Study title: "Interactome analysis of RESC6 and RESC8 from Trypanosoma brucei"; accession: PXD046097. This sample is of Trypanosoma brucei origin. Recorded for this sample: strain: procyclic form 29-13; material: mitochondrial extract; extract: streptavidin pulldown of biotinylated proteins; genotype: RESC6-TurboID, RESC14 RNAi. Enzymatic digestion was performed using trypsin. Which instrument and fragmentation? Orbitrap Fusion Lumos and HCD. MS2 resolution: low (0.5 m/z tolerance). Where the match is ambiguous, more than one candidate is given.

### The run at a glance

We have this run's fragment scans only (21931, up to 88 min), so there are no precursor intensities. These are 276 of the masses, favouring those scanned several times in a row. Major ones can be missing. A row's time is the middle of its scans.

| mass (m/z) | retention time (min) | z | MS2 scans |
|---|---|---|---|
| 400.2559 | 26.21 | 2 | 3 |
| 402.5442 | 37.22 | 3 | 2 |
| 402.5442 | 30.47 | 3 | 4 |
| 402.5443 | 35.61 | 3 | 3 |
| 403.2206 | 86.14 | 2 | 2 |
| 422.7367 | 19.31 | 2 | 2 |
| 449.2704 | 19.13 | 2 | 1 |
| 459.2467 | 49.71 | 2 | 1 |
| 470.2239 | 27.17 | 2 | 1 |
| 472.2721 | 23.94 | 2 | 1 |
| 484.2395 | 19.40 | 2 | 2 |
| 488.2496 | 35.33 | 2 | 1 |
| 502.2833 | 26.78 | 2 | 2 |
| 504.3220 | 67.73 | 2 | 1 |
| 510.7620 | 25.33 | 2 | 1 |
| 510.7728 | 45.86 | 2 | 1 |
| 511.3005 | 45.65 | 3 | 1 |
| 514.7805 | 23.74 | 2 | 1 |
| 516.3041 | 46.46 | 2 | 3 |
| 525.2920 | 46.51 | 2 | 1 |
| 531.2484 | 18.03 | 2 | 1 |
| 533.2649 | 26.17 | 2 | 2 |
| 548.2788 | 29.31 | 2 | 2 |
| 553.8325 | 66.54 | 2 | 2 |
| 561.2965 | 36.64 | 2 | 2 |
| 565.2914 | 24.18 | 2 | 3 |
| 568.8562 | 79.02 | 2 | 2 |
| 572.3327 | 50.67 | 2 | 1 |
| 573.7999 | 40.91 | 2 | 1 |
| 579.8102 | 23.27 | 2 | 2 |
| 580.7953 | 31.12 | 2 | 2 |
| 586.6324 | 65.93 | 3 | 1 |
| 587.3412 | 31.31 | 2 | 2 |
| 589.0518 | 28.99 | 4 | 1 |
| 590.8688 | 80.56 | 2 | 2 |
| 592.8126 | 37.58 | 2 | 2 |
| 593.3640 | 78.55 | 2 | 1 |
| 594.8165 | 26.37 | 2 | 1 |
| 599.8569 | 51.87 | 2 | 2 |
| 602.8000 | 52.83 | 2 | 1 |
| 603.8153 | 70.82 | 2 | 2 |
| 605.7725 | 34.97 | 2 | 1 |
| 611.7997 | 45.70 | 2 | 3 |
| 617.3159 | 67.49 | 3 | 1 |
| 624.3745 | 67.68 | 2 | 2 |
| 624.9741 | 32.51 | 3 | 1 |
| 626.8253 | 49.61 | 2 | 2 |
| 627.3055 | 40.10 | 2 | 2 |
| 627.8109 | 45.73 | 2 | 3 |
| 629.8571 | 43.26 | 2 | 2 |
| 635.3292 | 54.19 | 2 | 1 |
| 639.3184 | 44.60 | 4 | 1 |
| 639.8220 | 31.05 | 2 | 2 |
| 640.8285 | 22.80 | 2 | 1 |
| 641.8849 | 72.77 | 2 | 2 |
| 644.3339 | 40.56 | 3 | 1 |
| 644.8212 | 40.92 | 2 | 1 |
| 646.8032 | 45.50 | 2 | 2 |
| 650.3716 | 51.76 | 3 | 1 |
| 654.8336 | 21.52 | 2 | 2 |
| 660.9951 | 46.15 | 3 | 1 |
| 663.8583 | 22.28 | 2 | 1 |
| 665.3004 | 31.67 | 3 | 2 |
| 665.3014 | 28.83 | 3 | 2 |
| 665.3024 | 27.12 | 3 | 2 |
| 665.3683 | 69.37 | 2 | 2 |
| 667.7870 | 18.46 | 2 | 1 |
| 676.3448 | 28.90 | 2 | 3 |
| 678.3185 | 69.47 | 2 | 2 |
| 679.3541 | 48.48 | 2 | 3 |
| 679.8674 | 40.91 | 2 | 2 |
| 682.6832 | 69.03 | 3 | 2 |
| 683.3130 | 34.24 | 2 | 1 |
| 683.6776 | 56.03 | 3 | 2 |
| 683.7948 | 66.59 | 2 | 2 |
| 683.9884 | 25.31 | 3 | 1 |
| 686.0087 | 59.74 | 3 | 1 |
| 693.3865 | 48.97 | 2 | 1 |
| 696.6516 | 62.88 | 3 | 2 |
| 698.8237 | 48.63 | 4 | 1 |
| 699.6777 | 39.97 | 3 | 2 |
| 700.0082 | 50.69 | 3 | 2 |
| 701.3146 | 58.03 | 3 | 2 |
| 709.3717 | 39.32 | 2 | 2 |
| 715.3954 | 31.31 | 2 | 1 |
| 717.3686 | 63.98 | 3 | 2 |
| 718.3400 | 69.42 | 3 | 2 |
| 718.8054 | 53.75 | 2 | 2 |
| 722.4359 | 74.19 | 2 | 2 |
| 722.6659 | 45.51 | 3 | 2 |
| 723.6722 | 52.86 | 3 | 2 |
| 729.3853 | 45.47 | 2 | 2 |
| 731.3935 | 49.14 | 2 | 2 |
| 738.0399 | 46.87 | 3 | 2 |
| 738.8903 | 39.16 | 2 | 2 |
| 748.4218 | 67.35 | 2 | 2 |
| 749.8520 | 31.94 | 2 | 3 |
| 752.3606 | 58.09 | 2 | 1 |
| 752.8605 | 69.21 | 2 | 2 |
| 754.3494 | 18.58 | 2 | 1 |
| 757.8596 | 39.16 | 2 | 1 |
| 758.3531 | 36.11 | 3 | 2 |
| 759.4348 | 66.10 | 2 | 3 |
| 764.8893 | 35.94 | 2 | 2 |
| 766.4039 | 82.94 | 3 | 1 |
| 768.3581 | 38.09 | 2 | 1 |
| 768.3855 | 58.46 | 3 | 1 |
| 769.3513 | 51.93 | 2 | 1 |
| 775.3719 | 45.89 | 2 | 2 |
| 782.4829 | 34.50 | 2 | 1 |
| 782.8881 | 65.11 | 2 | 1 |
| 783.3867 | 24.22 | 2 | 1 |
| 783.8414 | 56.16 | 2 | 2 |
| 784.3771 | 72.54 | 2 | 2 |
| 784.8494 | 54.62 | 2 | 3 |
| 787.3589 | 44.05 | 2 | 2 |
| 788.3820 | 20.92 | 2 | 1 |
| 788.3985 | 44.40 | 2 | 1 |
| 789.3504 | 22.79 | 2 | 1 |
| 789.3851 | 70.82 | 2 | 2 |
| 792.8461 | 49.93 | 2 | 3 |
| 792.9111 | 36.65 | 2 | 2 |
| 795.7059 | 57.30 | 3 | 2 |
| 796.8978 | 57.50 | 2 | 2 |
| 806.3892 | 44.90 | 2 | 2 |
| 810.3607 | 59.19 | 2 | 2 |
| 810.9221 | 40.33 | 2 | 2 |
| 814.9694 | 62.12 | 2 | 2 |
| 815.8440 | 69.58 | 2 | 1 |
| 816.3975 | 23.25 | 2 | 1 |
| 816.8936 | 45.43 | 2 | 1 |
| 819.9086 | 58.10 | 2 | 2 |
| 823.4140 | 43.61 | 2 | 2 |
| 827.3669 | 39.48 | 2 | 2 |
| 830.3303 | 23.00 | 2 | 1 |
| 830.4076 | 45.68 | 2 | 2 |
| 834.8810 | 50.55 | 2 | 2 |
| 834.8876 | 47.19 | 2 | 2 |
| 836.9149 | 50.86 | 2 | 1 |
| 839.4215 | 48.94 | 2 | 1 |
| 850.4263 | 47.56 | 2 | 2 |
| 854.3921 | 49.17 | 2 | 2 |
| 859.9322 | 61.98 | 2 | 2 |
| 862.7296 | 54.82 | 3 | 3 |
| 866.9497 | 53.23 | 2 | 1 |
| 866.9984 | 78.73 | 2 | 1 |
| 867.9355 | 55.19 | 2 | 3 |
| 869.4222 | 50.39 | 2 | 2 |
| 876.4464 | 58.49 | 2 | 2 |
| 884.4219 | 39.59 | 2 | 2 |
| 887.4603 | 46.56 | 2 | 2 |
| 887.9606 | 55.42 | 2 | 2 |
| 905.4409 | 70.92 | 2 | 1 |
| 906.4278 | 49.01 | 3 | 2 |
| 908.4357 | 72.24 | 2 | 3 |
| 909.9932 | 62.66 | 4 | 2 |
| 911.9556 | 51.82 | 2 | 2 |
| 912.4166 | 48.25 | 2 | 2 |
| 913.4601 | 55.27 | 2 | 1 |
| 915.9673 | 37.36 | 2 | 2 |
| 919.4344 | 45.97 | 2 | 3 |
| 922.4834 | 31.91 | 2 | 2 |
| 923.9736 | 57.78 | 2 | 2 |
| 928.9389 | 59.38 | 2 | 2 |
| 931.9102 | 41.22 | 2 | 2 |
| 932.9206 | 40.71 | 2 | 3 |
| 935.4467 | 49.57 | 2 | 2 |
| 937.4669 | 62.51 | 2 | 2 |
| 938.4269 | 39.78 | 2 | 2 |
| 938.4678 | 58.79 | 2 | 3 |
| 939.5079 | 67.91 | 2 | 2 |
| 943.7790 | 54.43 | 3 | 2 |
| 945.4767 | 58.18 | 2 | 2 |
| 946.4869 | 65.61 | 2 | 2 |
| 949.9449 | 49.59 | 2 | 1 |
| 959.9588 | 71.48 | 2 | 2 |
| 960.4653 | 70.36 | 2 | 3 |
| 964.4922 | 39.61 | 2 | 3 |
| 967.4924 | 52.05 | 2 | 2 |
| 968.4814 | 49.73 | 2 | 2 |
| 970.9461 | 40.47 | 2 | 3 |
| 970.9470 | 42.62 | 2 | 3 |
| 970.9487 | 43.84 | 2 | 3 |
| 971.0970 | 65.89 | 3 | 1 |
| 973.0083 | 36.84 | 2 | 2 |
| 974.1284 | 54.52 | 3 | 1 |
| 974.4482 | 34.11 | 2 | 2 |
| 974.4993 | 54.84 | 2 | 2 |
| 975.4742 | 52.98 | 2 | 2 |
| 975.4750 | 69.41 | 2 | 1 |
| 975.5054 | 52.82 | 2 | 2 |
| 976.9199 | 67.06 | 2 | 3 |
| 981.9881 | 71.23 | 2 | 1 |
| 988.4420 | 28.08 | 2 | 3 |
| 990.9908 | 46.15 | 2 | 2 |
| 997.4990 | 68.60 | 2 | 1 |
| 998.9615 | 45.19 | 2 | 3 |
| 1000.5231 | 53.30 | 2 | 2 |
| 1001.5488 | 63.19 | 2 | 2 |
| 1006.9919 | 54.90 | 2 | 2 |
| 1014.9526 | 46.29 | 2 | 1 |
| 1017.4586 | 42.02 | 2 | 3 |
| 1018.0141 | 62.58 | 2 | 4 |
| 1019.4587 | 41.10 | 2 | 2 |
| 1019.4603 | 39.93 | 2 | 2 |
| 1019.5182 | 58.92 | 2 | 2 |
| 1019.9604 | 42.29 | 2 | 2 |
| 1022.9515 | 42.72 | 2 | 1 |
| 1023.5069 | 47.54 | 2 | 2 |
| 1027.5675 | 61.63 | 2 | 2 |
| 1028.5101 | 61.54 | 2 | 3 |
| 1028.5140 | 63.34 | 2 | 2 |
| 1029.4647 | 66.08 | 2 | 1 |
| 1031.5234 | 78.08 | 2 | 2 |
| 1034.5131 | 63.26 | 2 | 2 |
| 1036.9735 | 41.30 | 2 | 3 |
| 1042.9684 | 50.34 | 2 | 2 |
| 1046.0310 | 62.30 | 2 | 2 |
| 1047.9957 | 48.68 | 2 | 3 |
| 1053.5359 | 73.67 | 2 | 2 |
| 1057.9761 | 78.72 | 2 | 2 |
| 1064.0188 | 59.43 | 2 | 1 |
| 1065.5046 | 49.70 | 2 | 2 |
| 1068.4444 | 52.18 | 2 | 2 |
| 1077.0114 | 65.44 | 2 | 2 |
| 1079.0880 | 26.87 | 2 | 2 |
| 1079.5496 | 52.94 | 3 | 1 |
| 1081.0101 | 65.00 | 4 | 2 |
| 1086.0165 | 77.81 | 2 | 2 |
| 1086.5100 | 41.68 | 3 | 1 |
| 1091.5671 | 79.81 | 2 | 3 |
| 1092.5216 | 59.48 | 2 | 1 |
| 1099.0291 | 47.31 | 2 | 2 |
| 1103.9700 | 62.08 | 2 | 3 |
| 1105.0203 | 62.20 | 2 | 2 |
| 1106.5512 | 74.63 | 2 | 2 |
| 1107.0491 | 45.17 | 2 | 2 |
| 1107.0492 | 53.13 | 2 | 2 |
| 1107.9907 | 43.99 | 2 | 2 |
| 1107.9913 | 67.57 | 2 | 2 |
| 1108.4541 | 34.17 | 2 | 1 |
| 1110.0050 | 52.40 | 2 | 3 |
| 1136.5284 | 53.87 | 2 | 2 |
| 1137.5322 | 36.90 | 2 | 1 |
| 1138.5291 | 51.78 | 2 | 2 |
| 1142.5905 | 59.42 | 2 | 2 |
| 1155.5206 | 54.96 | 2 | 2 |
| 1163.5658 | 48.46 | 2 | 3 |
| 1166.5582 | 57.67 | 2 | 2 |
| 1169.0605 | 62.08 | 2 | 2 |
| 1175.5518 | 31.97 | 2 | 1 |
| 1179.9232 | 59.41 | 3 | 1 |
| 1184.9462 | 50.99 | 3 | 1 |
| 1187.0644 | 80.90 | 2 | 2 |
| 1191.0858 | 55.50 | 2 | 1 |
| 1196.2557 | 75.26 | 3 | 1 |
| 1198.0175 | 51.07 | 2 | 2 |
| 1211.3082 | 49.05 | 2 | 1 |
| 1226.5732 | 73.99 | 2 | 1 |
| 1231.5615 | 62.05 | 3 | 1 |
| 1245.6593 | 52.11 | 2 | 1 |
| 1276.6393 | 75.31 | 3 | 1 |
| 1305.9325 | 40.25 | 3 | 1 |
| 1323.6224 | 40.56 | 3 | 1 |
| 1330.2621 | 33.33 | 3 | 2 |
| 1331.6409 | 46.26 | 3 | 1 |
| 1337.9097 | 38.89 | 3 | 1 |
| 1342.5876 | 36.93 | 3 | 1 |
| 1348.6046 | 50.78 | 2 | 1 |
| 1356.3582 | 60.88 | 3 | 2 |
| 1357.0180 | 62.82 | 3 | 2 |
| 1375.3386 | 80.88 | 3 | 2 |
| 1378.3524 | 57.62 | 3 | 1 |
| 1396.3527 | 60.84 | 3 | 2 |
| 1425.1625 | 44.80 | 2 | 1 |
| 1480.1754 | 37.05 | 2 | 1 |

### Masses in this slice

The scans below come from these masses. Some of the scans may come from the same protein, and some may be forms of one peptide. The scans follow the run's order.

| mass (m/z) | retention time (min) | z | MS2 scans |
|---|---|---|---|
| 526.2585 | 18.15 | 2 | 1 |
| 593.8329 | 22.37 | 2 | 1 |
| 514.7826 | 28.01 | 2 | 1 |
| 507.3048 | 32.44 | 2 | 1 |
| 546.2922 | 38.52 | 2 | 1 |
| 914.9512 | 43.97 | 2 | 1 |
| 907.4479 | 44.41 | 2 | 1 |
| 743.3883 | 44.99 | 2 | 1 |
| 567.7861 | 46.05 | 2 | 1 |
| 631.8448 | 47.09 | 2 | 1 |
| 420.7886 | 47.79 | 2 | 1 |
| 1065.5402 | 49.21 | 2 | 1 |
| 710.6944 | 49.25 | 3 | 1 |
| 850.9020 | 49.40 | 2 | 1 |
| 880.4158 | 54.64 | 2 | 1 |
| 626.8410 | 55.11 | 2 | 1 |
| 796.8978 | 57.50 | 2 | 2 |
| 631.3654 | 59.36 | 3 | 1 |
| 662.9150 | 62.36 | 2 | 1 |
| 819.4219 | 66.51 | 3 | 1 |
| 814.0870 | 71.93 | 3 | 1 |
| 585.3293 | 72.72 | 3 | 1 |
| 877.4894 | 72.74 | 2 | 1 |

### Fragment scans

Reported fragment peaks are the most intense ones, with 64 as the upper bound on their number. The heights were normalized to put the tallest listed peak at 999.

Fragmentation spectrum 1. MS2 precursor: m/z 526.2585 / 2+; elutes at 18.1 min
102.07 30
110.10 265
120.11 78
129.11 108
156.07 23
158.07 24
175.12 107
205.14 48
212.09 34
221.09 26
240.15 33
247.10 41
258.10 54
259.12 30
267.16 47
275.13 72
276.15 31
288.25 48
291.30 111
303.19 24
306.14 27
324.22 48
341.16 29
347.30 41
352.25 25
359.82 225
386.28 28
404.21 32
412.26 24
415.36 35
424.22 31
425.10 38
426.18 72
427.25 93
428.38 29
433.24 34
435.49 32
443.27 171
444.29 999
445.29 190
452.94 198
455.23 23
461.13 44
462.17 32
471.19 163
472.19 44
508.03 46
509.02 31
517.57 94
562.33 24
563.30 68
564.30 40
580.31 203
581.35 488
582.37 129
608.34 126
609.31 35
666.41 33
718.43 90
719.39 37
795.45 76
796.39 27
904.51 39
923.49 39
Fragment matches: {"y1+": 175.12, "y2+": 276.15, "y3+": 347.30, "y4+": 444.29, "y5+": 581.35, "y5++": 291.30, "y6+": 718.43, "y6++": 359.82, "y7++": 424.22, "y8+": 904.51, "y8++": 452.94, "b2+": 205.14, "b4+": 471.19, "b5+": 608.34, "y1-NH3+": 158.07, "y4-H2O+": 426.18, "y4-NH3+": 427.25, "y5-H2O+": 563.30, "a3+": 306.14, "a4+": 443.27, "a5+": 580.31, "precursor-H2O++": 517.57, "Imm-H": 110.10, "y4-NH3+ 13C": 428.38, "y4+ 13C": 445.29, "b4+ 13C": 472.19, "y5+ 13C": 582.37, "b5+ 13C": 609.31, "y6+ 13C": 719.39}
Candidate peptides:
  FGEHHPATR - 0.99

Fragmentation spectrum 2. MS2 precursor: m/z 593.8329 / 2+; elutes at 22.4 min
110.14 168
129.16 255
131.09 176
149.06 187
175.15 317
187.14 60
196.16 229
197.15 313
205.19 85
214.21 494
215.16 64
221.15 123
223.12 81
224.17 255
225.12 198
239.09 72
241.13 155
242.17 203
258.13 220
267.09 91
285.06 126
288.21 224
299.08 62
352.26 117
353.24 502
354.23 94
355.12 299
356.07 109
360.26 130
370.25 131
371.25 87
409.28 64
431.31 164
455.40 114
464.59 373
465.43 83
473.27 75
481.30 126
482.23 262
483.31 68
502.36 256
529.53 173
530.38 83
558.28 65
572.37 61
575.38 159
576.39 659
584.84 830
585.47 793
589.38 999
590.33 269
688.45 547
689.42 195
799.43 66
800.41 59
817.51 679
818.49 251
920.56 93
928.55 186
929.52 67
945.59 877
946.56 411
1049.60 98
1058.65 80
Fragment matches: {"y1+": 175.15, "y3+": 360.26, "y4+": 431.31, "y5+": 502.36, "y6+": 589.38, "y7+": 688.45, "y8+": 817.51, "y8++": 409.28, "y9+": 945.59, "y9++": 473.27, "y10+": 1058.65, "b2+": 242.17, "b3+": 370.25, "y6-NH3+": 572.37, "y9-NH3+": 928.55, "b2-H2O+": 224.17, "b3-H2O+": 352.26, "b3-NH3+": 353.24, "b4-H2O+": 481.30, "b4-NH3+": 482.23, "a2+": 214.21, "precursor-H2O++": 584.84, "b3-NH3+ 13C": 354.23, "b4-NH3+ 13C": 483.31, "y6+ 13C": 590.33, "y7+ 13C": 689.42, "y8+ 13C": 818.49, "y9-NH3+ 13C": 929.52, "y9+ 13C": 946.56}
Candidate peptides:
  QLQEVSAAGKR - 0.99

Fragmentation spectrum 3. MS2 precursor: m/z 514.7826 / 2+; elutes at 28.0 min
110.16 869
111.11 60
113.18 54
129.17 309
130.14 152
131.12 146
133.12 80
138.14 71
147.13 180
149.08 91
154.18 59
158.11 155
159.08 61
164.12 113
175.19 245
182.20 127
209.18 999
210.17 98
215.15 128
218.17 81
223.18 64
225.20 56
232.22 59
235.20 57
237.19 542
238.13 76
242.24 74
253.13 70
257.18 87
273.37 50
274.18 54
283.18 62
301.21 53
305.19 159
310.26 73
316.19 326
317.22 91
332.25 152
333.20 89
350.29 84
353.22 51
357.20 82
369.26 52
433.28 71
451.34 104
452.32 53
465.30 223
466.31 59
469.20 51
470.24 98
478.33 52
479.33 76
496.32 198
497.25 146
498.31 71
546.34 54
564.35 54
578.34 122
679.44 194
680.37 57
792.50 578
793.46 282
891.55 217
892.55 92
Fragment matches: {"y1+": 147.13, "y2+": 218.17, "y3+": 305.19, "y4+": 465.30, "y5+": 578.34, "y6+": 679.44, "y7+": 792.50, "y8+": 891.55, "b2+": 237.19, "b3+": 350.29, "b4+": 451.34, "b5+": 564.35, "y1-H2O+": 129.17, "b3-H2O+": 332.25, "b4-H2O+": 433.28, "b5-H2O+": 546.34, "a2+": 209.18, "y4+ 13C": 466.31, "y6+ 13C": 680.37, "y8+ 13C": 892.55}
Candidate peptides:
  HVITLC[Carbamidomethyl]SAK - 0.99

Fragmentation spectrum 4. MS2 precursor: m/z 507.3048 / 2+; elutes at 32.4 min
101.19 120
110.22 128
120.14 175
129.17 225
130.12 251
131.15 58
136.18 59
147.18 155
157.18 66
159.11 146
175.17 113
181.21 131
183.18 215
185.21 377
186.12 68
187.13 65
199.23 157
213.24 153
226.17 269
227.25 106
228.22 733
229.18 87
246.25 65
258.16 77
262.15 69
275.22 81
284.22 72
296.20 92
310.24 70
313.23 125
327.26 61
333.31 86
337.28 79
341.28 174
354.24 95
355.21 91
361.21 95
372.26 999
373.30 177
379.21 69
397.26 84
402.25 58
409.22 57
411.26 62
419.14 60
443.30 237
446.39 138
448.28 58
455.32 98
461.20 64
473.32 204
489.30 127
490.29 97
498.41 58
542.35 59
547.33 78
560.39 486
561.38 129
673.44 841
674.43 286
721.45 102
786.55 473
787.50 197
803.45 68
Fragment matches: {"y1+": 147.18, "y2+": 275.22, "y3+": 372.26, "y4+": 473.32, "y5+": 560.39, "y6+": 673.44, "y6++": 337.28, "y7+": 786.55, "y8++": 443.30, "b2+": 129.17, "b3+": 228.22, "b4+": 341.28, "y1-NH3+": 130.12, "y2-NH3+": 258.16, "y3-H2O+": 354.24, "y4-H2O+": 455.32, "y5-H2O+": 542.35, "b8-H2O+": 721.45, "a2+": 101.19, "a4+": 313.23, "precursor-H2O++": 498.41, "y3+ 13C": 373.30, "y5+ 13C": 561.38, "y6+ 13C": 674.43, "y7+ 13C": 787.50}
Candidate peptides:
  GAVIISTPQK - 0.99

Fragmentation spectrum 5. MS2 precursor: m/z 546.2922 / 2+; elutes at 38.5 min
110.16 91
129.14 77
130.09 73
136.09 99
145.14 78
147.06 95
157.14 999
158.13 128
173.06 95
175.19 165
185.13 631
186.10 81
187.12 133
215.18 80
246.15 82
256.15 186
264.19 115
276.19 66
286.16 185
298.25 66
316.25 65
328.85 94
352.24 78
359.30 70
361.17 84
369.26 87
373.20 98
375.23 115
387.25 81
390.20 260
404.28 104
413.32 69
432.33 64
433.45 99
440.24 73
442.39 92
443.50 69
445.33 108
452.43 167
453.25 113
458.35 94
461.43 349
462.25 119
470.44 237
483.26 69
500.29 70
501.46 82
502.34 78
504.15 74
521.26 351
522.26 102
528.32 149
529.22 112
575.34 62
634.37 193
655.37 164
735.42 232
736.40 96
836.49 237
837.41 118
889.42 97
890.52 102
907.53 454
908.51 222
Fragment matches: {"y1+": 147.06, "y2+": 276.19, "y3+": 390.20, "y4+": 521.26, "y5+": 634.37, "y6+": 735.42, "y7+": 836.49, "y8+": 907.53, "b2+": 185.13, "b3+": 256.15, "b5+": 458.35, "y1-H2O+": 129.14, "y3-NH3+": 373.20, "y4-NH3+": 504.15, "y6-H2O++": 359.30, "b5-H2O+": 440.24, "a2+": 157.14, "y4+ 13C": 522.26, "y6+ 13C": 736.40, "y7+ 13C": 837.41, "y8+ 13C": 908.51}
Candidate peptides:
  ALATTIMNEK - 0.99

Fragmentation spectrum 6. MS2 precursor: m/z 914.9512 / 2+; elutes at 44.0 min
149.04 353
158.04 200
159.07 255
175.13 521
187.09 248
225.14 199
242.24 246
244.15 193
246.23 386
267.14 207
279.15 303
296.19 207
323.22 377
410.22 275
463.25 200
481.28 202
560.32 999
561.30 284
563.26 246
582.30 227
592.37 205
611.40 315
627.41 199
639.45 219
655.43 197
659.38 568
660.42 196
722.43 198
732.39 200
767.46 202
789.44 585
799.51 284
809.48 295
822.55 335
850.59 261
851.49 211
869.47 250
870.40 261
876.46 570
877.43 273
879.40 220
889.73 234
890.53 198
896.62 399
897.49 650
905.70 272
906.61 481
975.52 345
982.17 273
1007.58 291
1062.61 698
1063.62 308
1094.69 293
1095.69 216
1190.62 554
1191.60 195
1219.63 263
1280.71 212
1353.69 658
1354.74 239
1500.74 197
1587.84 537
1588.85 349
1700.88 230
Fragment matches: {"y1+": 175.13, "y4+": 563.26, "y6+": 789.44, "y7+": 876.46, "y8+": 975.52, "y9+": 1062.61, "y10+": 1190.62, "y11+": 1353.69, "y12+": 1500.74, "y13+": 1587.84, "y14+": 1700.88, "b2+": 242.24, "b5+": 639.45, "b6+": 767.46, "b2-NH3+": 225.14, "a5+": 611.40, "y7+ 13C": 877.43, "y9+ 13C": 1063.62, "y10+ 13C": 1191.60, "y11+ 13C": 1354.74, "y13+ 13C": 1588.85}
Candidate peptides:
  KLSFYQSVSPEQMQ[Deamidated]R - 0.70
  KLSFYQSVSPEQ[Deamidated]MQR - 0.25
The doubt is over which residue is modified.

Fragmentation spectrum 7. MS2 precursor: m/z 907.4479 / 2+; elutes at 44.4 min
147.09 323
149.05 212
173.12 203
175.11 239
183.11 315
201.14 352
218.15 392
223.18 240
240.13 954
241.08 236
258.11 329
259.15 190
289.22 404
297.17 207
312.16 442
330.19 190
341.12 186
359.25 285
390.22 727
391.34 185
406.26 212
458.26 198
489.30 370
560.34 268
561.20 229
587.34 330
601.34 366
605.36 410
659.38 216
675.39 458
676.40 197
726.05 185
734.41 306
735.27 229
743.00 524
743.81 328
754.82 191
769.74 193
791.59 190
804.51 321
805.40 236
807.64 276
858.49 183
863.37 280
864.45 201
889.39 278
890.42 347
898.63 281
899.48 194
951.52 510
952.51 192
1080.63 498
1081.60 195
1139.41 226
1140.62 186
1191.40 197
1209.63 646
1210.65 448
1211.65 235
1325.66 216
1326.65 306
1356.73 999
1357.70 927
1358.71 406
Fragment matches: {"y1+": 147.09, "y2+": 218.15, "y3+": 289.22, "y4+": 390.22, "y5+": 489.30, "y7+": 675.39, "y8+": 804.51, "y9+": 951.52, "y10+": 1080.63, "y11+": 1209.63, "y12+": 1356.73, "y13++": 743.00, "y14++": 807.64, "b2+": 201.14, "b3+": 330.19, "b4+": 458.26, "b5+": 605.36, "b6+": 734.41, "b7+": 863.37, "b9+": 1139.41, "b11+": 1325.66, "b2-H2O+": 183.11, "b3-H2O+": 312.16, "b5-H2O+": 587.34, "a2+": 173.12, "precursor-H2O++": 898.63, "y4+ 13C": 391.34, "y7+ 13C": 676.40, "y9+ 13C": 952.51, "y10+ 13C": 1081.60, "y11+ 13C": 1210.65, "y12+ 13C": 1357.70}
Candidate peptides:
  VTEKFEEFEGEVTAAK - 0.99

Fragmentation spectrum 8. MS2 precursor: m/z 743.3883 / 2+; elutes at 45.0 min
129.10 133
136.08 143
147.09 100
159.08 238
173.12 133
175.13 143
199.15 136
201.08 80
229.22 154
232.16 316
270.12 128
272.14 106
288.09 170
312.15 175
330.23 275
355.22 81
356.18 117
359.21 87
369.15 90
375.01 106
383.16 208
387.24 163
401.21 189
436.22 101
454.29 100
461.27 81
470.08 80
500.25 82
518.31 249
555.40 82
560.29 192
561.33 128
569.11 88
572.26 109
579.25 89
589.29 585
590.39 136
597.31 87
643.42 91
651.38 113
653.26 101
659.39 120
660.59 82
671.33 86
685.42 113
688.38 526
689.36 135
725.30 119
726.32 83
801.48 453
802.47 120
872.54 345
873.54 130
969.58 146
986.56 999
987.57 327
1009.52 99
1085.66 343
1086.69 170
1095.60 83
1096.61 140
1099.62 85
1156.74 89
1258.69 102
Fragment matches: {"y1+": 175.13, "y2+": 232.16, "y4+": 461.27, "y5+": 518.31, "y6+": 589.29, "y7+": 688.38, "y8+": 801.48, "y9+": 872.54, "y10+": 986.56, "y11+": 1085.66, "y12+": 1156.74, "b2+": 229.22, "b3+": 330.23, "b4+": 401.21, "b7+": 685.42, "y6-NH3+": 572.26, "y7-NH3+": 671.33, "b3-H2O+": 312.15, "b4-H2O+": 383.16, "b6-NH3+": 597.31, "a2+": 201.08, "b5+ or y5-H2O+": 500.25, "y6+ 13C": 590.39, "y7+ 13C": 689.36, "y8+ 13C": 802.47, "y9+ 13C": 873.54, "y10+ 13C": 987.57, "y11+ 13C": 1086.69}
Candidate peptides:
  IDTAVNALVAGNDGR - 0.99

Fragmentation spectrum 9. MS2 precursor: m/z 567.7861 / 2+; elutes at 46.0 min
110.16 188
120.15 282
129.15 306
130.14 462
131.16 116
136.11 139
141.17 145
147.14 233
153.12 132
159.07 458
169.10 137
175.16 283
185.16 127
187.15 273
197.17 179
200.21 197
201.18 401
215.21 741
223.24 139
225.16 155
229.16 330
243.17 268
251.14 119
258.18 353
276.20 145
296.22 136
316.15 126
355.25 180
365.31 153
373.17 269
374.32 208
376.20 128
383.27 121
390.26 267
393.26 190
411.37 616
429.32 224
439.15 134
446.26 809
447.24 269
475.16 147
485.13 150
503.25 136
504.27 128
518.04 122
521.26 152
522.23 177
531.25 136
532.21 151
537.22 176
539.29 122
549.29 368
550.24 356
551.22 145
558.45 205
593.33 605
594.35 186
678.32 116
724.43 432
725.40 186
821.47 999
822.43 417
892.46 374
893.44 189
Fragment matches: {"y1+": 175.16, "y4+": 446.26, "y5+": 593.33, "y6+": 724.43, "y7+": 821.47, "y8+": 892.46, "y9++": 503.25, "b2+": 243.17, "b2-H2O+": 225.16, "b3-H2O+": 296.22, "b4-H2O+": 393.26, "a2+": 215.21, "a4+": 383.27, "y7++ or b4+": 411.37, "Imm-F": 120.15, "y4+ 13C": 447.24, "y5+ 13C": 594.35, "y6+ 13C": 725.40, "y7+ 13C": 822.43, "y8+ 13C": 893.44}
Candidate peptides:
  EIAPMFPSSR - 0.99

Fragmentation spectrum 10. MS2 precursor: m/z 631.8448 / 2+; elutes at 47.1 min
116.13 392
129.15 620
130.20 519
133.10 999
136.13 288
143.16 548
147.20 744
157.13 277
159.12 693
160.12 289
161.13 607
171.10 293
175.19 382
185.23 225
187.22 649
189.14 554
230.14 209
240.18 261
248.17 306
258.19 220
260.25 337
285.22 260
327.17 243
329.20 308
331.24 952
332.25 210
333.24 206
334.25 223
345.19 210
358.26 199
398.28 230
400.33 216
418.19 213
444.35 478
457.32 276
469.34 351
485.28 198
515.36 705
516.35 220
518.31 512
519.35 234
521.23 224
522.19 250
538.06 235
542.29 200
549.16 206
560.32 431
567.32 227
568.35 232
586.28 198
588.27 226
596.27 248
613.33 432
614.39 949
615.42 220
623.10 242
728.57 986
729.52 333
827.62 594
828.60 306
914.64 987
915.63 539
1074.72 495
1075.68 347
Fragment matches: {"y1+": 147.20, "y2+": 260.25, "y3+": 331.24, "y4+": 444.35, "y5+": 515.36, "y6+": 614.39, "y7+": 728.57, "y8+": 827.62, "y9+": 914.64, "y10+": 1074.72, "y10++": 538.06, "b2+": 189.14, "y1-H2O+": 129.15, "b2-H2O+": 171.10, "b4-H2O+": 418.19, "a2+": 161.13, "precursor-H2O++": 623.10, "y5+ 13C": 516.35, "y6+ 13C": 615.42, "y7+ 13C": 729.52, "y8+ 13C": 828.60, "y9+ 13C": 915.63, "y10+ 13C": 1075.68}
Candidate peptides:
  STC[Carbamidomethyl]SVNVALALK - 0.99

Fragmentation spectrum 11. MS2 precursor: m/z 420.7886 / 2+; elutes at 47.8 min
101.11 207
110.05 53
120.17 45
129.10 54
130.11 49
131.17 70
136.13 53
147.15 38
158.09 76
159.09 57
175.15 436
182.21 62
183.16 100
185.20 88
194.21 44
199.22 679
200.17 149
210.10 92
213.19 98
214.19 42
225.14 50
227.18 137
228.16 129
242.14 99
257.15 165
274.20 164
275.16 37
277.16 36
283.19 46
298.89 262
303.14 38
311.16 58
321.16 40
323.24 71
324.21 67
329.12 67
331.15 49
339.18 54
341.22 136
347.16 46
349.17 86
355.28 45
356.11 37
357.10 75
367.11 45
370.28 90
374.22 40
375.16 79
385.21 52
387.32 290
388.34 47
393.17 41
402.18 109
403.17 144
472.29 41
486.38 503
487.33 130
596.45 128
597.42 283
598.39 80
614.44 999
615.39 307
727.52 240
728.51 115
Fragment matches: {"y1+": 175.15, "y2+": 274.20, "y3+": 387.32, "y4+": 486.38, "y5+": 614.44, "y6+": 727.52, "b2+": 227.18, "b3+": 355.28, "y1-NH3+": 158.09, "y2-NH3+": 257.15, "y3-NH3+": 370.28, "y5-H2O+": 596.45, "y5-NH3+": 597.42, "a2+": 199.22, "y3+ 13C": 388.34, "y4+ 13C": 487.33, "y5-NH3+ 13C": 598.39, "y5+ 13C": 615.39, "y6+ 13C": 728.51}
Candidate peptides:
  LLQVLVR - 0.99

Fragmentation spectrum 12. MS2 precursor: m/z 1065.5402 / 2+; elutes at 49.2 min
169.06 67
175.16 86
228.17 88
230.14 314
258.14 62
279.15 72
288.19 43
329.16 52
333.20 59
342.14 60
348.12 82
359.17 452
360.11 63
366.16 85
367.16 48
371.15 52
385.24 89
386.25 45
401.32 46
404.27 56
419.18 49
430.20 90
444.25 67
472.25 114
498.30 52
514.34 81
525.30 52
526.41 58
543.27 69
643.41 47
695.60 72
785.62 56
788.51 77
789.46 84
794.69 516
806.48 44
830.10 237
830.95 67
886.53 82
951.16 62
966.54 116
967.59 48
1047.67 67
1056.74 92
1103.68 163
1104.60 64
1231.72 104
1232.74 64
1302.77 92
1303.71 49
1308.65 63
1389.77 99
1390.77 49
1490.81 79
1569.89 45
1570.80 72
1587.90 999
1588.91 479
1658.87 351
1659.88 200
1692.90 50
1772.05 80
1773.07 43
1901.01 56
Fragment matches: {"y1+": 175.16, "y2+": 288.19, "y3+": 401.32, "y4+": 514.34, "y5+": 643.41, "y6+": 806.48, "y7+": 966.54, "y8+": 1103.68, "y9+": 1231.72, "y10+": 1302.77, "y11+": 1389.77, "y11++": 695.60, "y12+": 1490.81, "y13+": 1587.90, "y13++": 794.69, "y14+": 1658.87, "y14++": 830.10, "y15+": 1772.05, "y15++": 886.53, "y16+": 1901.01, "y16++": 951.16, "b2+": 230.14, "b3+": 359.17, "b4+": 472.25, "b5+": 543.27, "y6-H2O+": 788.51, "y6-NH3+": 789.46, "y13-H2O+": 1569.89, "y13-NH3+": 1570.80, "y13-H2O++": 785.62, "b3-NH3+": 342.14, "b5-H2O+": 525.30, "b5-NH3+": 526.41, "a4+": 444.25, "precursor-H2O++": 1056.74, "b3+ 13C": 360.11, "y7+ 13C": 967.59, "y8+ 13C": 1104.60, "y9+ 13C": 1232.74, "y10+ 13C": 1303.71, "y11+ 13C": 1390.77, "y13+ 13C": 1588.91, "y14+ 13C": 1659.88, "y15+ 13C": 1773.07}
Candidate peptides:
  TQEIAPTSAQHC[Carbamidomethyl]YELLLR - 0.99

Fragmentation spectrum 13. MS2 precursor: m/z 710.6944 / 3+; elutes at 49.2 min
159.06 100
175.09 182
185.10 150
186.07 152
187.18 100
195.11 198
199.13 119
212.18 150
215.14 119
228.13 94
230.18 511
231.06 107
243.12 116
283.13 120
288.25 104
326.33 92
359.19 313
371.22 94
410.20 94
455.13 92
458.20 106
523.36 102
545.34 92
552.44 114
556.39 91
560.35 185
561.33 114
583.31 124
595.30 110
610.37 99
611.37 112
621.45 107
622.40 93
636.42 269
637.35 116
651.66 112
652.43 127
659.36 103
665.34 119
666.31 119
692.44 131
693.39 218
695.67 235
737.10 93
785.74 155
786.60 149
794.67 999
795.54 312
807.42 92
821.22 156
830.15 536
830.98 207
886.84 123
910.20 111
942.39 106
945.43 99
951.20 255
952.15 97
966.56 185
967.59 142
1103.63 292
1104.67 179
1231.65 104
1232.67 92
Same neutral mass as scan 12, at another charge and at about the same time. The peaks in common include that scan's y7+, y8+, y9+, y11++, y13++, y14++, y15++ and y16++.
Fragment matches: {"y1+": 175.09, "y2+": 288.25, "y7+": 966.56, "y8+": 1103.63, "y8++": 552.44, "y9+": 1231.65, "y11++": 695.67, "y13++": 794.67, "y14++": 830.15, "y15++": 886.84, "y16++": 951.20, "b2+": 230.18, "b3+": 359.19, "b2-H2O+": 212.18, "y7+ 13C": 967.59, "y8+ 13C": 1104.67, "y9+ 13C": 1232.67}
Candidate peptides:
  TQEIAPTSAQHC[Carbamidomethyl]YELLLR - 0.99

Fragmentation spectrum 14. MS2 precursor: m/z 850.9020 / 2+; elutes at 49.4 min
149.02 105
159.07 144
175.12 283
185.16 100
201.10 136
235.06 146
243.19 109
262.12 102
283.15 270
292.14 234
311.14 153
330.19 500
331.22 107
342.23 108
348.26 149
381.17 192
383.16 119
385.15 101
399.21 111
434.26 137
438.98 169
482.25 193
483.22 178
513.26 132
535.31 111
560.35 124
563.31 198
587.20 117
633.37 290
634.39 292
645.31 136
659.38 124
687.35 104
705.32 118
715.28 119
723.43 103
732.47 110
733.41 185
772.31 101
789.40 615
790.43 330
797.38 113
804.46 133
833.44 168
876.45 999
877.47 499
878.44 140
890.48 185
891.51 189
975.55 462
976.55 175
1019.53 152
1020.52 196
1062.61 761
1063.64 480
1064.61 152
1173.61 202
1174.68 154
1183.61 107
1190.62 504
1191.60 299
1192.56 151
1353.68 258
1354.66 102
Fragment matches: {"y1+": 175.12, "y3+": 434.26, "y4+": 563.31, "y6+": 789.40, "y7+": 876.45, "y7++": 438.98, "y8+": 975.55, "y9+": 1062.61, "y10+": 1190.62, "y11+": 1353.68, "b2+": 201.10, "b3+": 348.26, "y10-NH3+": 1173.61, "b3-H2O+": 330.19, "y6+ 13C": 790.43, "y7+ 13C": 877.47, "y8+ 13C": 976.55, "y9+ 13C": 1063.64, "y10-NH3+ 13C": 1174.68, "y10+ 13C": 1191.60, "y11+ 13C": 1354.66}
Candidate peptides:
  LSFYQSVSPEQ[Deamidated]MQR - 0.90
  LSFYQSVSPEQMQ[Deamidated]R - 0.10
The doubt is over which residue is modified.

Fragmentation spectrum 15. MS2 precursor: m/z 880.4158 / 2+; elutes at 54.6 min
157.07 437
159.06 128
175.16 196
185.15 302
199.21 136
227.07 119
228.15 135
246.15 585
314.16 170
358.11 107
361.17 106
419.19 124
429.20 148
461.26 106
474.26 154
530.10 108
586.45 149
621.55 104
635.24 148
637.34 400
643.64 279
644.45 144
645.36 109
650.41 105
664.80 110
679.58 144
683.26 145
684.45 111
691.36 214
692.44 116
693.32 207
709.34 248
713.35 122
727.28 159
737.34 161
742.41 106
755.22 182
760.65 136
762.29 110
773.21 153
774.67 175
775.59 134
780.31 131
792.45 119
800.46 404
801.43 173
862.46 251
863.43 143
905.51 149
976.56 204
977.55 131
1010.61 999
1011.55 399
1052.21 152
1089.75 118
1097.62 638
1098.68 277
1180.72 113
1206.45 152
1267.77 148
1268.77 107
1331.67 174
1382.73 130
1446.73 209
Fragment matches: {"y1+": 175.16, "y2+": 246.15, "y3+": 361.17, "y4+": 474.26, "y5+": 637.34, "y6+": 800.46, "y8+": 1010.61, "y9+": 1097.62, "y11+": 1331.67, "y12+": 1446.73, "b2+": 185.15, "b3+": 314.16, "b4+": 429.20, "y2-H2O+": 228.15, "a6+": 635.24, "a2+ or y1-H2O+": 157.07, "y6+ 13C": 801.43, "y8+ 13C": 1011.55, "y9+ 13C": 1098.68}
Candidate peptides:
  ALEDSM[Oxidation]SPIYYLDAR - 0.99

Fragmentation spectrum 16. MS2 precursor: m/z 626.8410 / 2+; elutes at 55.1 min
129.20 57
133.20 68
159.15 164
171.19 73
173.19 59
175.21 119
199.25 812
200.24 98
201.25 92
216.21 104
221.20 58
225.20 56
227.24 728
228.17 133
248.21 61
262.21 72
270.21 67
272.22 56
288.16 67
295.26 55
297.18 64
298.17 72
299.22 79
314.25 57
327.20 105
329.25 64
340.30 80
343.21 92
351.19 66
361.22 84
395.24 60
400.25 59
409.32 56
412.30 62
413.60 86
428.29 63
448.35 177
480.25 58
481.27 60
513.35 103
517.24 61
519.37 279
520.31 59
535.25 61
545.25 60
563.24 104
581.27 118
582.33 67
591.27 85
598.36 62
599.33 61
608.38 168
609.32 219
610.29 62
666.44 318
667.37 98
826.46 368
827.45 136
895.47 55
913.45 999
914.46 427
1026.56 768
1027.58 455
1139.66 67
Fragment matches: {"y1+": 175.21, "y2+": 262.21, "y3+": 361.22, "y4+": 448.35, "y5+": 519.37, "y6+": 666.44, "y7+": 826.46, "y8+": 913.45, "y9+": 1026.56, "y10+": 1139.66, "b2+": 227.24, "b3+": 340.30, "y3-H2O+": 343.21, "y8-H2O+": 895.47, "b4-H2O+": 409.32, "a2+": 199.25, "y5+ 13C": 520.31, "y6+ 13C": 667.37, "y7+ 13C": 827.45, "y8+ 13C": 914.46, "y9+ 13C": 1027.58}
Candidate peptides:
  LLLSC[Carbamidomethyl]FASVSR - 0.99

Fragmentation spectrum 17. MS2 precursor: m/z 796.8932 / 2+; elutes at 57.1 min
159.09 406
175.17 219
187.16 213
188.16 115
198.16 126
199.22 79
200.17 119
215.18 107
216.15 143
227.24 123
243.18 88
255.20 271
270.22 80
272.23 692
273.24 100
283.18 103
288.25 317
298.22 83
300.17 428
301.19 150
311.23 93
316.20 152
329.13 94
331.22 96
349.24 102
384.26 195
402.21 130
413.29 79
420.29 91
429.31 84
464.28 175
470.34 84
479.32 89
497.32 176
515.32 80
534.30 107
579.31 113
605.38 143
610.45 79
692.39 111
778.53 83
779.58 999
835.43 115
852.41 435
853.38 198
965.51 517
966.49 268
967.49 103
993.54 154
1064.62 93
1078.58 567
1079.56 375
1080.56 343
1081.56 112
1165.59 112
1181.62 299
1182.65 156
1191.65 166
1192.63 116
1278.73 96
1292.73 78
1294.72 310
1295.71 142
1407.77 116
Fragment matches: {"y1+": 175.17, "y3+": 464.28, "y4+": 579.31, "y5+": 692.39, "y6+": 852.41, "y7+": 965.51, "y8+": 1078.58, "y9+": 1191.65, "y10+": 1292.73, "b2+": 187.16, "b3+": 301.19, "b4+": 402.21, "b5+": 515.32, "b3-H2O+": 283.18, "b4-H2O+": 384.26, "b5-H2O+": 497.32, "b6-H2O+": 610.45, "a2+": 159.09, "y6+ 13C": 853.38, "y7+ 13C": 966.49, "y8+ 13C": 1079.56, "y9+ 13C": 1192.63}
Candidate peptides:
  SVNTLLLC[Carbamidomethyl]IDC[Carbamidomethyl]ER - 0.99

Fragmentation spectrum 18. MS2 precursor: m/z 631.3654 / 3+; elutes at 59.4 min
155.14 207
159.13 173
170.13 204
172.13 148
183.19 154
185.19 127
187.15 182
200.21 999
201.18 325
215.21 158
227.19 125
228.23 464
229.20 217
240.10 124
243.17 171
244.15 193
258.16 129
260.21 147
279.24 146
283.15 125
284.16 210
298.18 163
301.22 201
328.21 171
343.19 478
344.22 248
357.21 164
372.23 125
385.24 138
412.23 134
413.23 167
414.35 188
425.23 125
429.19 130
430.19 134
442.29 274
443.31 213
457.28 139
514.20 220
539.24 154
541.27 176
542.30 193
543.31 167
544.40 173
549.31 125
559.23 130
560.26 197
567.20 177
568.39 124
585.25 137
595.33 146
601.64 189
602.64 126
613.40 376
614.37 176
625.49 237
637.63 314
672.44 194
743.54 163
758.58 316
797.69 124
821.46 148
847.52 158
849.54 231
Fragment matches: {"y2+": 260.21, "y5+": 601.64, "y6+": 672.44, "y7+": 743.54, "y9++": 514.20, "y10++": 549.31, "y15++": 797.69, "b2+": 200.21, "b2-NH3+": 183.19, "b13-H2O++": 637.63, "b15-H2O++": 758.58, "a2+": 172.13, "Imm-W": 159.13}
Candidate peptides:
  QAVAARPTAPWAALEVLK - 0.85
  other - 0.15

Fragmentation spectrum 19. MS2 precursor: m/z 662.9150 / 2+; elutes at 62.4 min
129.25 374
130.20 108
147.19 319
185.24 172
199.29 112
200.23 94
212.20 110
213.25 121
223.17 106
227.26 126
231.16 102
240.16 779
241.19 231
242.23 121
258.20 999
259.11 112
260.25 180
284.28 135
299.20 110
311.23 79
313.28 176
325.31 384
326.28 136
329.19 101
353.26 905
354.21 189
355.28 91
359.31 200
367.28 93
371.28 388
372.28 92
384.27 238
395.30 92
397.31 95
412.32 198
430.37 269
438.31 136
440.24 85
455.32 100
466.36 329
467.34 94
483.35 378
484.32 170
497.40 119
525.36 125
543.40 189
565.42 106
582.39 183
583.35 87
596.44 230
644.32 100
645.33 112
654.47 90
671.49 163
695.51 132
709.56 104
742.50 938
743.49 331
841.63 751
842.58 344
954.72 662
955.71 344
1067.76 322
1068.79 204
Fragment matches: {"y1+": 147.19, "y2+": 260.25, "y3+": 359.31, "y4+": 430.37, "y5+": 543.40, "y6+": 671.49, "y7+": 742.50, "y8+": 841.63, "y9+": 954.72, "y10+": 1067.76, "b2+": 258.20, "b3+": 371.28, "b4+": 484.32, "y1-H2O+": 129.25, "y4-H2O+": 412.32, "b2-H2O+": 240.16, "b3-H2O+": 353.26, "b4-H2O+": 466.36, "b5-H2O+": 565.42, "b3+ 13C": 372.28, "y7+ 13C": 743.49, "y8+ 13C": 842.58, "y9+ 13C": 955.71, "y10+ 13C": 1068.79}
Candidate peptides:
  EQILVAQLAVLK - 0.99

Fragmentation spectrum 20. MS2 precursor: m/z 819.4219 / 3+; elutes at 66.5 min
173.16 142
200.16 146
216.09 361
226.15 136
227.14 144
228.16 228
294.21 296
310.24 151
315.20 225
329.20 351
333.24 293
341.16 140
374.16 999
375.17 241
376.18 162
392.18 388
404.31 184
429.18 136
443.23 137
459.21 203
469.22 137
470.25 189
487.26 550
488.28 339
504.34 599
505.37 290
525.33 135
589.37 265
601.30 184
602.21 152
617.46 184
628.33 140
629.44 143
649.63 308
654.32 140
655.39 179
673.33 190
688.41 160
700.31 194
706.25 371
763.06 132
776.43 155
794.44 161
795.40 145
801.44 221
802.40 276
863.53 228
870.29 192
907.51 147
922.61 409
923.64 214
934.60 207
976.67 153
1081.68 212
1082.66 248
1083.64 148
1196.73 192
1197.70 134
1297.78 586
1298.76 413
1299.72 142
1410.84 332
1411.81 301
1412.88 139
Fragment matches: {"y2+": 294.21, "y4+": 504.34, "y5+": 617.46, "y8+": 922.61, "y9+": 1082.66, "y10+": 1196.73, "y11+": 1297.78, "y11++": 649.63, "y12+": 1410.84, "y12++": 706.25, "y15++": 870.29, "y17++": 976.67, "b3+": 392.18, "b2-H2O+": 227.14, "b3-H2O+": 374.16, "b4-H2O+": 487.26, "b5-H2O+": 601.30, "b6-H2O+": 700.31, "b7-H2O+": 801.44, "b7-NH3+": 802.40, "b3-H2O+ 13C": 375.17, "y8+ 13C": 923.64, "y9+ 13C": 1083.64, "y10+ 13C": 1197.70, "y11+ 13C": 1298.76, "y12+ 13C": 1411.81}
Candidate peptides:
  EDM[Oxidation]LNVTNIITNC[Carbamidomethyl]PHALPIFK - 0.99

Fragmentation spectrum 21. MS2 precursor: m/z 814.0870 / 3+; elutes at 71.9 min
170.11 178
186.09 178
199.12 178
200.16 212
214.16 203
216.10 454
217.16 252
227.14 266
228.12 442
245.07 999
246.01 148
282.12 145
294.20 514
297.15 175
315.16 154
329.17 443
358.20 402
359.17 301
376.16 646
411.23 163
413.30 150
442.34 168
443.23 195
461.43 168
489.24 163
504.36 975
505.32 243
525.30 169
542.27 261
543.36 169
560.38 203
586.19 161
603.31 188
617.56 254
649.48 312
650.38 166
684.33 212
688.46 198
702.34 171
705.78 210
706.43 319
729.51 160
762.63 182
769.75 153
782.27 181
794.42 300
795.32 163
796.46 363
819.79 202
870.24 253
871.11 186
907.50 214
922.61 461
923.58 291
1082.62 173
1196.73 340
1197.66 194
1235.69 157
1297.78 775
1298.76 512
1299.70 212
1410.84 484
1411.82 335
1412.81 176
Compared with scan 20, the neutral mass is about 16.00 Da lighter. Shared peaks include that scan's y5+, y8+, y9+, y10+, y11+, y11++, y12+ and y15++. Shifted by that mass: that scan's b3+ to 376.16.
Fragment matches: {"y2+": 294.20, "y4+": 504.36, "y5+": 617.56, "y6+": 688.46, "y7++": 413.30, "y8+": 922.61, "y9+": 1082.62, "y10+": 1196.73, "y11+": 1297.78, "y11++": 649.48, "y12+": 1410.84, "y13++": 762.63, "y14++": 819.79, "y15++": 870.24, "b2+": 245.07, "b3+": 376.16, "b4+": 489.24, "b5+": 603.31, "b6+": 702.34, "b2-H2O+": 227.14, "b3-H2O+": 358.20, "b5-NH3+": 586.19, "b6-H2O+": 684.33, "y4+ 13C": 505.32, "y8+ 13C": 923.58, "y10+ 13C": 1197.66, "y11+ 13C": 1298.76, "y12+ 13C": 1411.82}
Candidate peptides:
  EDMLNVTNIITNC[Carbamidomethyl]PHALPIFK - 0.99

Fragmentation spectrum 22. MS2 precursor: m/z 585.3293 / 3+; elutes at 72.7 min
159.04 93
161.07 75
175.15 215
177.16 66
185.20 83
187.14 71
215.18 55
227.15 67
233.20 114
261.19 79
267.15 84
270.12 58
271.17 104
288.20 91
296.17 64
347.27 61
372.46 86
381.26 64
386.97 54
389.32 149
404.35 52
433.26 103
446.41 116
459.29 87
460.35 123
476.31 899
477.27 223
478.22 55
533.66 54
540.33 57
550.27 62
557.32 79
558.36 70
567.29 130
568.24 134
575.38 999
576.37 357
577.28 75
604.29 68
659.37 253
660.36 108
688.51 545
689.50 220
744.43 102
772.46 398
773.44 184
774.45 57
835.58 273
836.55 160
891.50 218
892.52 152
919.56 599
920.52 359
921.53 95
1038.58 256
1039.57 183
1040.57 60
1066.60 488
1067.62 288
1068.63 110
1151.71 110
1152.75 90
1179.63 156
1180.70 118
Fragment matches: {"y1+": 175.15, "y3+": 389.32, "y4+": 476.31, "y5+": 575.38, "y6+": 688.51, "y7+": 835.58, "b3+": 433.26, "b5+": 659.37, "b6+": 772.46, "b6++": 386.97, "b7+": 919.56, "b7++": 460.35, "b8+": 1066.60, "b9+": 1179.63, "y2-NH3+": 271.17, "y4-NH3+": 459.29, "y5-H2O+": 557.32, "a6+": 744.43, "y2+ or y5++": 288.20, "y4+ 13C": 477.27, "y5+ 13C": 576.37, "b5+ 13C": 660.36, "y6+ 13C": 689.50, "b6+ 13C": 773.44, "y7+ 13C": 836.55, "b7+ 13C": 920.52, "b8+ 13C": 1067.62, "b9+ 13C": 1180.70}
Candidate peptides:
  FERPELFFLVSTLR - 0.99

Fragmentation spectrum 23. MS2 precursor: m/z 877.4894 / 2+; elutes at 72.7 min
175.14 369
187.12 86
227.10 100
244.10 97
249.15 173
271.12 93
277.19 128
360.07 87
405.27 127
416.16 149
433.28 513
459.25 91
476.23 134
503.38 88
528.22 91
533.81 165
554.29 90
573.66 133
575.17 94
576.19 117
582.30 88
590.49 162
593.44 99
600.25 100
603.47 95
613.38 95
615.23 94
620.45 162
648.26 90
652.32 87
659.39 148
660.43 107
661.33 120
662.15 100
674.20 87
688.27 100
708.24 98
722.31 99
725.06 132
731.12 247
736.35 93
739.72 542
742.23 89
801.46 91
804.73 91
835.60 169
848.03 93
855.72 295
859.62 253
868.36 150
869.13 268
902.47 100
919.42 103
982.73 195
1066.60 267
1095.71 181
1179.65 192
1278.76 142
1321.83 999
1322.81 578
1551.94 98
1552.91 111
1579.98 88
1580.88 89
The same neutral mass as scan 22, in a different charge state and at about the same time. Shared peaks include that scan's b3+, b5+, b7+, b8+, b9+, y1+, y4+ and y7+.
Fragment matches: {"y1+": 175.14, "y4+": 476.23, "y7+": 835.60, "y8+": 982.73, "y9+": 1095.71, "y11+": 1321.83, "y12++": 739.72, "b2+": 277.19, "b3+": 433.28, "b5+": 659.39, "b7+": 919.42, "b8+": 1066.60, "b8++": 533.81, "b9+": 1179.65, "b9++": 590.49, "b10+": 1278.76, "b13+": 1579.98, "b3-NH3+": 416.16, "b7-NH3+": 902.47, "a2+": 249.15, "a3+": 405.27, "a13+": 1551.94, "y11+ 13C": 1322.81, "b13+ 13C": 1580.88}
Candidate peptides:
  FERPELFFLVSTLR - 0.99

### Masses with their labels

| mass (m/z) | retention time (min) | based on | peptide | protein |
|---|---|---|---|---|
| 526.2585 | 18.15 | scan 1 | FGEHHPATR | Tb07.22O10.800 |
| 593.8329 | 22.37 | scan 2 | QLQEVSAAGKR | Tb07.22O10.800 |
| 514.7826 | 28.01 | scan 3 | HVITLC[Carbamidomethyl]SAK | MRP protein, putative (Q383A7) |
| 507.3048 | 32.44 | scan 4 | GAVIISTPQK | MRP protein, putative (Q383A7) |
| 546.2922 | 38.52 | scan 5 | ALATTIMNEK | Uncharacterized protein (Q38A46) |
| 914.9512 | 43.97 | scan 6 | KLSFYQSVSPEQMQ[Deamidated]R (site uncertain) | Tb07.22O10.800 |
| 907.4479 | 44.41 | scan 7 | VTEKFEEFEGEVTAAK | Tb07.22O10.800 |
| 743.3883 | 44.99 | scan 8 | IDTAVNALVAGNDGR | MRP protein, putative (Q383A7) |
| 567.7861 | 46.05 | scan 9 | EIAPMFPSSR | Uncharacterized protein (Q38A46) |
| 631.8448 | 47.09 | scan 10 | STC[Carbamidomethyl]SVNVALALK | MRP protein, putative (Q383A7) |
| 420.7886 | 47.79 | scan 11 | LLQVLVR | Uncharacterized protein (Q38A46) |
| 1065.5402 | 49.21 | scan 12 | TQEIAPTSAQHC[Carbamidomethyl]YELLLR | Uncharacterized protein (Q38A46) |
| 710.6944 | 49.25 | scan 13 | TQEIAPTSAQHC[Carbamidomethyl]YELLLR | Uncharacterized protein (Q38A46) |
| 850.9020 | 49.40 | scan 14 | LSFYQSVSPEQ[Deamidated]MQR (site uncertain) | Tb07.22O10.800 |
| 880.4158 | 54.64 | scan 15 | ALEDSM[Oxidation]SPIYYLDAR | Uncharacterized protein (Q38A46) |
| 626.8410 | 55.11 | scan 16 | LLLSC[Carbamidomethyl]FASVSR | Uncharacterized protein (Q38A46) |
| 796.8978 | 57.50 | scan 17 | SVNTLLLC[Carbamidomethyl]IDC[Carbamidomethyl]ER | Tb07.22O10.800 |
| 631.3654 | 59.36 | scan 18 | QAVAARPTAPWAALEVLK | Tb07.22O10.800 |
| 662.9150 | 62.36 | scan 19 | EQILVAQLAVLK | Uncharacterized protein (Q38A46) |
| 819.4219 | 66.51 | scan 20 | EDM[Oxidation]LNVTNIITNC[Carbamidomethyl]PHALPIFK | Uncharacterized protein (Q38A46) |
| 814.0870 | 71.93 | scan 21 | EDMLNVTNIITNC[Carbamidomethyl]PHALPIFK | Uncharacterized protein (Q38A46) |
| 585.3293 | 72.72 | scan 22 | FERPELFFLVSTLR | Uncharacterized protein (Q38A46) |
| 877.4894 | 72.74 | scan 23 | FERPELFFLVSTLR | Uncharacterized protein (Q38A46) |

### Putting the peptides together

- Scans 1, 2, 6, 7, 14, 17 and 18: 7 peptides of EngB-type G domain-containing protein (Tb07.22O10.800, Q57XL1). These scans cover residues 73-83, 86-94, 257-271, 324-336, 785-802 and 832-847 of its 900 residues.
- Scans 3, 4, 8 and 10: 4 peptides of MRP protein, putative (Tb11.01.3600, Q383A7). These scans cover residues 13-21, 27-38, 150-159 and 258-272 of its 284 residues.
- Scans 5, 9, 11, 12, 13, 15, 16, 19, 20, 21, 22 and 23: 9 peptides of Uncharacterized protein (Tb10.6k15.1120, Q38A46). These scans cover residues 7-13, 45-65, 74-84, 181-194, 362-388, 506-515, 560-577 and 627-636 of its 957 residues.